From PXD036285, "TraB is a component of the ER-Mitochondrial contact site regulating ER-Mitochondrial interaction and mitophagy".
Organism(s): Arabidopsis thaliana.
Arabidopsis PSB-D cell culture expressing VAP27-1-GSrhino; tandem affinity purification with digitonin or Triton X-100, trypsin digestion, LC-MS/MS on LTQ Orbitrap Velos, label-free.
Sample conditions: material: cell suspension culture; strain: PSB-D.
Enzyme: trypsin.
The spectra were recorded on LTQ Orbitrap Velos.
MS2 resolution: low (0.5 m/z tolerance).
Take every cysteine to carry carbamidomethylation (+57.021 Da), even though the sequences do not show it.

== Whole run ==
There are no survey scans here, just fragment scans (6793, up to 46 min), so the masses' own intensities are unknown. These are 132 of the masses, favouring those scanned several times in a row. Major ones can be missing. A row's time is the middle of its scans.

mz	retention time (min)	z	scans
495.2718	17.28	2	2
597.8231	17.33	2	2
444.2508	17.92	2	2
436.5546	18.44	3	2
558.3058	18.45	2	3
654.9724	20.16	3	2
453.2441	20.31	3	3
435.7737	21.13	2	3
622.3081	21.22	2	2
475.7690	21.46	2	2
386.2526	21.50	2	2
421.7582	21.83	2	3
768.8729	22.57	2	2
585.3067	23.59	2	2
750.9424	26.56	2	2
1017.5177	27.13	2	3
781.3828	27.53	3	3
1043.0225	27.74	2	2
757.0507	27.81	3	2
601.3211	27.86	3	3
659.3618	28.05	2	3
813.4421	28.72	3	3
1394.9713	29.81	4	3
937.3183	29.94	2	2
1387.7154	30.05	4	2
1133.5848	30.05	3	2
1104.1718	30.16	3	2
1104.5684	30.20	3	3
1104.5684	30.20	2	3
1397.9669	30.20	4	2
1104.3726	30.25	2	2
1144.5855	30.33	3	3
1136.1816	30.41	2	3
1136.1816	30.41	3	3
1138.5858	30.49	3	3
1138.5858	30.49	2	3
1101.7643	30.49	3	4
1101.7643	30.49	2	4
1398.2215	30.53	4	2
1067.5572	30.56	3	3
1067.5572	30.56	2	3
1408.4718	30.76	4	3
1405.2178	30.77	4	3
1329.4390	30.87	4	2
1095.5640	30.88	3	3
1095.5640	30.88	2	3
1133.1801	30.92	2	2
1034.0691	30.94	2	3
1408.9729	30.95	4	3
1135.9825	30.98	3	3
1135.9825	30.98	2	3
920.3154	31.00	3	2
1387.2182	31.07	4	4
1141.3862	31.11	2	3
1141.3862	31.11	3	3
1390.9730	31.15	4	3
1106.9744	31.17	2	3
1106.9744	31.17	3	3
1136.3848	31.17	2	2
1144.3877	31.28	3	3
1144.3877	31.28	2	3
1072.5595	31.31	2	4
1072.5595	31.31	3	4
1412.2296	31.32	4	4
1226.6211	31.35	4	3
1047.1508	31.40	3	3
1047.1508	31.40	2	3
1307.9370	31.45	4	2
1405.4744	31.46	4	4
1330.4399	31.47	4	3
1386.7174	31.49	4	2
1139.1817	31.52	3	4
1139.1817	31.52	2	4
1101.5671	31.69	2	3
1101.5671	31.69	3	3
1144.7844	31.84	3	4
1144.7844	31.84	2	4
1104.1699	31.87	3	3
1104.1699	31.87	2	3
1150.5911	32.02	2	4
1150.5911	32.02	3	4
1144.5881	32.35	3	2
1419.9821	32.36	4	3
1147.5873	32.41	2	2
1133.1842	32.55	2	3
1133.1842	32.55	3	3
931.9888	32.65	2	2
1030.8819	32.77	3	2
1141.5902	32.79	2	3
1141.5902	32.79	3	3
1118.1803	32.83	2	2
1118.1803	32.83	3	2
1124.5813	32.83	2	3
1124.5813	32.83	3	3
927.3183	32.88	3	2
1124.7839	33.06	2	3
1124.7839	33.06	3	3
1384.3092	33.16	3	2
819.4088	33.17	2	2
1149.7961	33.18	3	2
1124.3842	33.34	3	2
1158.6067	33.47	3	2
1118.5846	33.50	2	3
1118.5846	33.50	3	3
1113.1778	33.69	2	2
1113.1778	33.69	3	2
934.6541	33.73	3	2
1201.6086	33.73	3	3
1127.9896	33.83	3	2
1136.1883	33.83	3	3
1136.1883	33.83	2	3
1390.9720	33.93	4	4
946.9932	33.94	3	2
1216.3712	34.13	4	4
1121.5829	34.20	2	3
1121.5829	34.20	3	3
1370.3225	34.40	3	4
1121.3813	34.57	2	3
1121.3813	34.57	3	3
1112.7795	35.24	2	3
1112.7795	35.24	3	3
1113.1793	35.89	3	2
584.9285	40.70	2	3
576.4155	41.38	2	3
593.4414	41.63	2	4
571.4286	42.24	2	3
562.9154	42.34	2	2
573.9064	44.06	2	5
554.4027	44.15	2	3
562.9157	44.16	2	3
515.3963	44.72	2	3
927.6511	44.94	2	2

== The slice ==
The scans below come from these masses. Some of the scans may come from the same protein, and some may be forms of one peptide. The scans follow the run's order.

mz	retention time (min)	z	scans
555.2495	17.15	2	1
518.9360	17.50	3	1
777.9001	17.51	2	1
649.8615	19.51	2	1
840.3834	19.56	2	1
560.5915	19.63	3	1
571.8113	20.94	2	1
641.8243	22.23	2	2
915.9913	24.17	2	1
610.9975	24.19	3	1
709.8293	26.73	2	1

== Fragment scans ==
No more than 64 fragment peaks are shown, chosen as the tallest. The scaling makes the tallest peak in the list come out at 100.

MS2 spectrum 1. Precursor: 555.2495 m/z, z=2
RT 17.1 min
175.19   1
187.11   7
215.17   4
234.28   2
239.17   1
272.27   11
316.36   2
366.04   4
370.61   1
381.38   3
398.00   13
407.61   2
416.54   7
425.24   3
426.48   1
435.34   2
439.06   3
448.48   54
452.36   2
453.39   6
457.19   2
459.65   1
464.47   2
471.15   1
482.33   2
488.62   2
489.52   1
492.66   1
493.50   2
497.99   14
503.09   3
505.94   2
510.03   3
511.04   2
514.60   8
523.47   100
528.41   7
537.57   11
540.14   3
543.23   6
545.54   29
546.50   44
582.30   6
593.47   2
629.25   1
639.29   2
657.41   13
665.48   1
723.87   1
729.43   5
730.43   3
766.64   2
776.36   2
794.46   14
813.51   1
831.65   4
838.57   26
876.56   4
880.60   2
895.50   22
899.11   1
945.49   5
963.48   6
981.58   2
Ion assignments: 234.28 = y2 | 381.38 = y3 | 528.41 = y4 | 657.41 = y5 | 794.46 = y6 | 398.00 = y6 2+ | 895.50 = y7 | 448.48 = y7 2+ | 497.99 = y8 2+ | 215.17 = b2 | 453.39 = b4 | 582.30 = b5 | 729.43 = b6 | 876.56 = b7 | 963.48 = b8 | 435.34 = b4-H2O | 945.49 = b8-H2O | 187.11 = a2 | 546.50 = p-H2O 2+ | 730.43 = b6 isotope
Peptide matches:
#1 DVTHEM[Oxidation]FSK - 0.99
Source protein: Vesicle-associated protein 1-2 (PVA12, Q9SHC8)

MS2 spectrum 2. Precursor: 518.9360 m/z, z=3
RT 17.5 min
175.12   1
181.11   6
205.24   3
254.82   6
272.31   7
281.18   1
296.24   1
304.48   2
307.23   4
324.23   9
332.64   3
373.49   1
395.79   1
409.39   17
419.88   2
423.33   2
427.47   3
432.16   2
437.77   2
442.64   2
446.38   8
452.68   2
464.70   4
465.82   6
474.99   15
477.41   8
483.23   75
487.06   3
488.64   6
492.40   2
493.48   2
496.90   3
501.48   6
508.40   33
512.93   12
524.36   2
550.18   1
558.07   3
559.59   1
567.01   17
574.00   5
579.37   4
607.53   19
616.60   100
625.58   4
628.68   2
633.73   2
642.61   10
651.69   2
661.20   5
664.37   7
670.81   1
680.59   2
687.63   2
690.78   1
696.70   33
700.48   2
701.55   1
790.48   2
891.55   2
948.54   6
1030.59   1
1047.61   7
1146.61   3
Ion assignments: 272.31 = y2 | 409.39 = y3 | 205.24 = y3 2+ | 508.40 = y4 | 254.82 = y4 2+ | 607.53 = y5 | 664.37 = y6 | 567.01 = y10 2+ | 616.60 = y11 2+ | 696.70 = y12 2+ | 324.23 = b2 | 423.33 = b3 | 579.37 = b4 | 790.48 = b6 | 891.55 = b7 | 446.38 = b7 2+ | 948.54 = b8 | 474.99 = b8 2+ | 1047.61 = b9 | 524.36 = b9 2+ | 1146.61 = b10 | 574.00 = b10 2+ | 642.61 = b11 2+ | 558.07 = y10-H2O 2+ | 465.82 = b8-H2O 2+ | 512.93 = p-H2O 3+
Peptide matches:
#1 YCVRPNTGVVHPR - 0.99
Source protein: Vesicle-associated protein 1-2 (PVA12, Q9SHC8)

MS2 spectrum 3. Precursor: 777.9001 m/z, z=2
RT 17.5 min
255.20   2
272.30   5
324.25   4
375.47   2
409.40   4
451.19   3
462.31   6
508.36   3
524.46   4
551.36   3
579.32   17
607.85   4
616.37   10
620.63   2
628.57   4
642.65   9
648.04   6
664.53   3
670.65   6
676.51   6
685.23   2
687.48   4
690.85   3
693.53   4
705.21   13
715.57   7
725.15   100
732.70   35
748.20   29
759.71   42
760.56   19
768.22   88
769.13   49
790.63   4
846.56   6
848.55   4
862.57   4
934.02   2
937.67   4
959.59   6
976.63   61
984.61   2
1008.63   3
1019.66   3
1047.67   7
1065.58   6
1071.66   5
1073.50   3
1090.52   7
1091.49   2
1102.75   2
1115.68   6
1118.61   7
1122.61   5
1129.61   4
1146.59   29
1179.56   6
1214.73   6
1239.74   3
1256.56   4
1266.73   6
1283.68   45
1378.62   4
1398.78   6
The same neutral mass as scan 2, in a different charge state and at about the same time. The peaks in common include that scan's b9, b10, b11 2+, y2, y3, y4, y6 and y11 2+.
Ion assignments: 272.30 = y2 | 409.40 = y3 | 508.36 = y4 | 664.53 = y6 | 976.63 = y9 | 616.37 = y11 2+ | 324.25 = b2 | 579.32 = b4 | 676.51 = b5 | 1047.67 = b9 | 1146.59 = b10 | 1283.68 = b11 | 642.65 = b11 2+ | 255.20 = y2-NH3 | 862.57 = y8-NH3 | 959.59 = y9-NH3 | 1115.68 = y10-NH3 | 1214.73 = y11-NH3 | 1129.61 = b10-NH3 | 1266.73 = b11-NH3 | 551.36 = a4 | 1118.61 = a10
Peptide matches:
#1 YCVRPNTGVVHPR - 0.99
Source protein: Vesicle-associated protein 1-2 (PVA12, Q9SHC8)

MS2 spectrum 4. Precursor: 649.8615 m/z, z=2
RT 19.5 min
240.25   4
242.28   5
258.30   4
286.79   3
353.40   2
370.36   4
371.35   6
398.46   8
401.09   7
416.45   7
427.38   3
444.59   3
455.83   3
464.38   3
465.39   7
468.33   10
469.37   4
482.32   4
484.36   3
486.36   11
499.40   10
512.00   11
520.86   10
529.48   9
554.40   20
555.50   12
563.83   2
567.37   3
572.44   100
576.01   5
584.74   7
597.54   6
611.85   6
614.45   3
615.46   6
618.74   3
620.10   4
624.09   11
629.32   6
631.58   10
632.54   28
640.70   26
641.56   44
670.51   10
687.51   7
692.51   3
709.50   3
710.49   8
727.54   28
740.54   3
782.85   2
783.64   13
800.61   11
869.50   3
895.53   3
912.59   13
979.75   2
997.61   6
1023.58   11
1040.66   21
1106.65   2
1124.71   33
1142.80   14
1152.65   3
Ion assignments: 572.44 = y4 | 687.51 = y5 | 800.61 = y6 | 465.39 = y7 2+ | 529.48 = y8 2+ | 242.28 = b2 | 370.36 = b3 | 499.40 = b4 | 727.54 = b6 | 1124.71 = b9 | 427.38 = y3-NH3 | 670.51 = y5-NH3 | 783.64 = y6-NH3 | 912.59 = y7-NH3 | 1040.66 = y8-NH3 | 353.40 = b3-NH3 | 482.32 = b4-NH3 | 709.50 = b6-H2O | 710.49 = b6-NH3 | 1106.65 = b9-H2O
Peptide matches:
#1 LQQELDQLRR - 0.99
Source protein: Vesicle-associated protein 1-2 (PVA12, Q9SHC8)

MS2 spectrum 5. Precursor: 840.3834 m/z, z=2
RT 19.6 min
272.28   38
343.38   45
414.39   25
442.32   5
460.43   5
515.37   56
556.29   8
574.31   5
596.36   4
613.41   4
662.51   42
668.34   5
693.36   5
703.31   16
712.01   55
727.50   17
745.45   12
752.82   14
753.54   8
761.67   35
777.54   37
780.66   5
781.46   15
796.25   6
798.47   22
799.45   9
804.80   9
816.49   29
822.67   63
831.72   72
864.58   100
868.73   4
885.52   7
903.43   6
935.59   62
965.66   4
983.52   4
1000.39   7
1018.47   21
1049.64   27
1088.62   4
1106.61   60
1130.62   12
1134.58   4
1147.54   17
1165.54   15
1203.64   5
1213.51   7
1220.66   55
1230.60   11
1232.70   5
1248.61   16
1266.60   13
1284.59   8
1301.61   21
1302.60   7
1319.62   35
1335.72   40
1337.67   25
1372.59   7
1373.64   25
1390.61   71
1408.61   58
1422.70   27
Ion assignments: 272.28 = y2 | 343.38 = y3 | 414.39 = y4 | 515.37 = y5 | 662.51 = y6 | 777.54 = y7 | 864.58 = y8 | 935.59 = y9 | 1049.64 = y10 | 1106.61 = y11 | 1220.66 = y12 | 1335.72 = y13 | 668.34 = y13 2+ | 1422.70 = y14 | 712.01 = y14 2+ | 761.67 = y15 2+ | 460.43 = b5 | 574.31 = b6 | 745.45 = b8 | 816.49 = b9 | 903.43 = b10 | 1018.47 = b11 | 1165.54 = b12 | 1266.60 = b13 | 1337.67 = b14 | 1408.61 = b15 | 1088.62 = y11-H2O | 1203.64 = y12-NH3 | 442.32 = b5-H2O | 556.29 = b6-H2O | 613.41 = b7-H2O | 727.50 = b8-H2O | 798.47 = b9-H2O | 885.52 = b10-H2O | 1000.39 = b11-H2O | 1147.54 = b12-H2O | 1248.61 = b13-H2O | 1319.62 = b14-H2O | 1390.61 = b15-H2O | 831.72 = p-H2O 2+
Peptide matches:
#1 ASVSDNGNASDFTAAPR - 0.99
Source protein: Vesicle-associated protein 1-2 (PVA12, Q9SHC8)

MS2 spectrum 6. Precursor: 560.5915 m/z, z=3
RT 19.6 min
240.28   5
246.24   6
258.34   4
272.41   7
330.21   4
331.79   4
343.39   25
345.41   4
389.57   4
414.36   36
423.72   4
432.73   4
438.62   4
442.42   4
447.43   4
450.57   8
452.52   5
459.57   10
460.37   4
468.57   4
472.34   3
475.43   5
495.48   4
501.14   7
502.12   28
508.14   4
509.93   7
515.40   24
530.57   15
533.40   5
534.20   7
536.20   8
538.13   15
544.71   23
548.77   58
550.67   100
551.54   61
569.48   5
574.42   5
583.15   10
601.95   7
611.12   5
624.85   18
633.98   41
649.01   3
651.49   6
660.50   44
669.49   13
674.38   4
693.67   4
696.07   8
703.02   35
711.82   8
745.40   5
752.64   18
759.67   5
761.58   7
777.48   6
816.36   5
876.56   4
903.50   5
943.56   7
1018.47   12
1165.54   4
Same neutral mass as scan 5, in a different charge state and at about the same time. Recurring here: scan 5's b12, y2, y3, y4, y5, y7, y14 2+ and y15 2+.
Ion assignments: 272.41 = y2 | 343.39 = y3 | 414.36 = y4 | 515.40 = y5 | 777.48 = y7 | 432.73 = y8 2+ | 468.57 = y9 2+ | 611.12 = y12 2+ | 711.82 = y14 2+ | 761.58 = y15 2+ | 345.41 = b4 | 745.40 = b8 | 816.36 = b9 | 903.50 = b10 | 1018.47 = b11 | 509.93 = b11 2+ | 1165.54 = b12 | 583.15 = b12 2+ | 633.98 = b13 2+ | 669.49 = b14 2+ | 459.57 = y9-H2O 2+ | 544.71 = y11-H2O 2+ | 703.02 = y14-H2O 2+ | 752.64 = y15-H2O 2+ | 240.28 = b3-H2O | 624.85 = b13-H2O 2+ | 660.50 = b14-H2O 2+ | 696.07 = b15-H2O 2+
Peptide matches:
#1 ASVSDNGNASDFTAAPR - 0.99
Source protein: Vesicle-associated protein 1-2 (PVA12, Q9SHC8)

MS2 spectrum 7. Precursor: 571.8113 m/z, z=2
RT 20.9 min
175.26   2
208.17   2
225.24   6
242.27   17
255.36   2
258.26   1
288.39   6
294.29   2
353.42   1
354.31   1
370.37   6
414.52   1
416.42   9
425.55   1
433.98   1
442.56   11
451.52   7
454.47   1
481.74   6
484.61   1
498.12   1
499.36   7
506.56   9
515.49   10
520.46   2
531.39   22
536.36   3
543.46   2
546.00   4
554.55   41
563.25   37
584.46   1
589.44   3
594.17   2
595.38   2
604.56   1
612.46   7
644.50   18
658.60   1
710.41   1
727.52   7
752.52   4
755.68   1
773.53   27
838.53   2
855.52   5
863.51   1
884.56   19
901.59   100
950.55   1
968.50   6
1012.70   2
Relative to scan 4, this peptide measures about 156.10 Da lighter. The peaks in common include that scan's b2, b3, b4 and b6. Moved by the same mass, divided by the ion's charge: that scan's b9 to 968.50 (b8 here), y4 to 416.42 (y3 here), y5 to 531.39 (y4 here), y6 to 644.50 (y5 here), y8 2+ to 451.52 (y7 2+ here).
Ion assignments: 175.26 = y1 | 288.39 = y2 | 416.42 = y3 | 531.39 = y4 | 644.50 = y5 | 773.53 = y6 | 901.59 = y7 | 451.52 = y7 2+ | 515.49 = y8 2+ | 242.27 = b2 | 370.37 = b3 | 499.36 = b4 | 612.46 = b5 | 727.52 = b6 | 855.52 = b7 | 968.50 = b8 | 884.56 = y7-NH3 | 442.56 = y7-H2O 2+ | 506.56 = y8-H2O 2+ | 225.24 = b2-NH3 | 838.53 = b7-NH3 | 563.25 = p-H2O 2+
Peptide matches:
#1 LQQELDQLR - 0.99
Source protein: Vesicle-associated protein 1-2 (PVA12, Q9SHC8)

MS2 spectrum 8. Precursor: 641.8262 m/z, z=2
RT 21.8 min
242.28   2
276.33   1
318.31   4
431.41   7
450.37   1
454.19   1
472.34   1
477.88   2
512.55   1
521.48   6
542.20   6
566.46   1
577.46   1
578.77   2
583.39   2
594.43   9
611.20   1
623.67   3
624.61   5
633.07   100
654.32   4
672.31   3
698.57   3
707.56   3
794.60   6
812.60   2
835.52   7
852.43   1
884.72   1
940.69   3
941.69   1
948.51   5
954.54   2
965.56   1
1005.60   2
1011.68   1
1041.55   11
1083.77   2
Ion assignments: 318.31 = y3 | 431.41 = y4 | 594.43 = y5 | 707.56 = y6 | 794.60 = y7 | 954.54 = y8 | 477.88 = y8 2+ | 1041.55 = y9 | 521.48 = y9 2+ | 242.28 = b2 | 965.56 = b8 | 472.34 = b4-NH3 | 835.52 = b7-NH3 | 948.51 = b8-NH3 | 1005.60 = b9-NH3 | 633.07 = p-H2O 2+
Peptide matches:
#1 QISCSLYLGNK - 0.99
Source protein: Vesicle-associated protein 1-2 (PVA12, Q9SHC8)

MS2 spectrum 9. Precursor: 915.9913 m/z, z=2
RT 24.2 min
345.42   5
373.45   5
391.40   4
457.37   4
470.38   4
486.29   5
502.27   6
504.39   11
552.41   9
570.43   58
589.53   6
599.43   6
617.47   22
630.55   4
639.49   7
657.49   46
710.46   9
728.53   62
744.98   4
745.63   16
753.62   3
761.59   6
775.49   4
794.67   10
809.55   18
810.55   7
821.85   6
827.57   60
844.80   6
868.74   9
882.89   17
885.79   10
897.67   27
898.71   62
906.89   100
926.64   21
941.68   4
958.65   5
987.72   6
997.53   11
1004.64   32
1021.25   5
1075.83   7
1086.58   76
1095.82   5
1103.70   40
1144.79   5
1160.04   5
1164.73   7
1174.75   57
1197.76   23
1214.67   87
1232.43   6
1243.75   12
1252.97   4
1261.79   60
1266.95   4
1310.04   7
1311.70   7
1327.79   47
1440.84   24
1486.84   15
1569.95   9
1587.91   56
Ion assignments: 345.42 = y3 | 570.43 = y6 | 657.49 = y7 | 728.53 = y8 | 827.57 = y9 | 926.64 = y10 | 1086.58 = y11 | 1214.67 = y12 | 1327.79 = y13 | 1440.84 = y14 | 1587.91 = y15 | 391.40 = b3 | 504.39 = b4 | 617.47 = b5 | 745.63 = b6 | 1004.64 = b8 | 1103.70 = b9 | 1174.75 = b10 | 1261.79 = b11 | 1486.84 = b14 | 639.49 = y7-H2O | 710.46 = y8-H2O | 809.55 = y9-H2O | 1197.76 = y12-NH3 | 486.29 = b4-H2O | 599.43 = b5-H2O | 987.72 = b8-NH3 | 1243.75 = b11-H2O | 589.53 = a5 | 552.41 = y6-H2O or b9 2+ | 794.67 = y15 2+ or b15 2+ | 1569.95 = b15-H2O or y15-H2O | 906.89 = p-H2O 2+
Peptide matches:
#1 DKFLLQCVVASPGATPK - 0.99
Source protein: Vesicle-associated protein 1-2 (PVA12, Q9SHC8)

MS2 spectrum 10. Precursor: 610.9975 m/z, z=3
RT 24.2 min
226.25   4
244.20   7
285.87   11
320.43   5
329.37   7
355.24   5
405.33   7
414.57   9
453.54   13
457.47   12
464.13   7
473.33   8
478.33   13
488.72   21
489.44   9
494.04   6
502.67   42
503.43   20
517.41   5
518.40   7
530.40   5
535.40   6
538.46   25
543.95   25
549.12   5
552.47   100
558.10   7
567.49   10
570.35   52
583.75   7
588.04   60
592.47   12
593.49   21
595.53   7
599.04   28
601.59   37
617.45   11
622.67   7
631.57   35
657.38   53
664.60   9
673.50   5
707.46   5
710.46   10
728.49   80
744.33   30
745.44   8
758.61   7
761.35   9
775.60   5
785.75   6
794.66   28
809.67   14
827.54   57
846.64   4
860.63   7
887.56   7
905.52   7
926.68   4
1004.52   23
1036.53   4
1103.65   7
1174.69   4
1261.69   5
The same neutral mass as scan 9, at another charge and at about the same time. Recurring here: that scan's b9, b10, b11, y6, y7, y8, y9 and y10.
Ion assignments: 473.33 = y5 | 570.35 = y6 | 285.87 = y6 2+ | 657.38 = y7 | 329.37 = y7 2+ | 728.49 = y8 | 827.54 = y9 | 414.57 = y9 2+ | 926.68 = y10 | 543.95 = y11 2+ | 664.60 = y13 2+ | 617.45 = b5 | 905.52 = b7 | 453.54 = b7 2+ | 1004.52 = b8 | 502.67 = b8 2+ | 1103.65 = b9 | 552.47 = b9 2+ | 1174.69 = b10 | 588.04 = b10 2+ | 1261.69 = b11 | 631.57 = b11 2+ | 744.33 = b14 2+ | 710.46 = y8-H2O | 405.33 = y9-H2O 2+ | 599.04 = y12-H2O 2+ | 887.56 = b7-H2O | 794.66 = y15 2+ or b15 2+
Peptide matches:
#1 DKFLLQCVVASPGATPK - 0.99
Source protein: Vesicle-associated protein 1-2 (PVA12, Q9SHC8)

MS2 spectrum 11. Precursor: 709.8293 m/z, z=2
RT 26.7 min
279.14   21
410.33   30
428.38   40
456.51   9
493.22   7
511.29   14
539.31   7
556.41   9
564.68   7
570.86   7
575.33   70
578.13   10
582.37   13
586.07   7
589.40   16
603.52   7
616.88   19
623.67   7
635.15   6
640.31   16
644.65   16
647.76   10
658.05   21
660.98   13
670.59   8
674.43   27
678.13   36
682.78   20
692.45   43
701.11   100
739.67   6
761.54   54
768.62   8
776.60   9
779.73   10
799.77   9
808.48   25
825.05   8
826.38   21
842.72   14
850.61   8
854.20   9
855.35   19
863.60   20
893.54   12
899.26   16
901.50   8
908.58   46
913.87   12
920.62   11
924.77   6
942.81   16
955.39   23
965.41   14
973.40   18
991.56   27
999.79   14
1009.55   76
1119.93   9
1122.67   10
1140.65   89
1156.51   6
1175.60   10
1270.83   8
Ion assignments: 428.38 = y4 | 575.33 = y5 | 674.43 = y6 | 761.54 = y7 | 908.58 = y8 | 1009.55 = y9 | 1140.65 = y10 | 570.86 = y10 2+ | 644.65 = y11 2+ | 279.14 = b2 | 511.29 = b4 | 991.56 = b8 | 1175.60 = b10 | 1122.67 = y10-H2O | 1270.83 = y11-NH3 | 493.22 = b4-H2O | 640.31 = b5-H2O | 826.38 = b7-H2O | 973.40 = b8-H2O | 410.33 = b3 or y4-H2O | 701.11 = p-H2O 2+
Peptide matches:
#1 MM[Oxidation]MTFSVFPSPK - 0.75
#2 M[Oxidation]MMTFSVFPSPK - 0.25
The fragments leave the site open.
Source protein: Tubulin beta-4 chain (TUBB4, P24636) (or a close relative)

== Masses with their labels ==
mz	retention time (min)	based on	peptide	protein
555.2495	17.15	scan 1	DVTHEM[Oxidation]FSK	PVA12
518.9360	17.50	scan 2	YCVRPNTGVVHPR	PVA12
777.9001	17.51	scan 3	YCVRPNTGVVHPR	PVA12
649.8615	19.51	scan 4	LQQELDQLRR	PVA12
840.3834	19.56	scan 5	ASVSDNGNASDFTAAPR	PVA12
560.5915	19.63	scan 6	ASVSDNGNASDFTAAPR	PVA12
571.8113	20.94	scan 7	LQQELDQLR	PVA12
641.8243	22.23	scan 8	QISCSLYLGNK	PVA12
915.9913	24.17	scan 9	DKFLLQCVVASPGATPK	PVA12
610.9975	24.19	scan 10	DKFLLQCVVASPGATPK	PVA12
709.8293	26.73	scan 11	MM[Oxidation]MTFSVFPSPK (site uncertain)	TUBB4 (or a close relative)

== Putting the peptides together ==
- Scans 1, 2, 3, 4, 5, 6, 7, 8, 9 and 10: 7 peptides of Vesicle-associated protein 1-2 (PVA12, Q9SHC8). These scans cover residues 22-32, 49-61, 84-109, 146-162 and 198-207 of its 239 residues.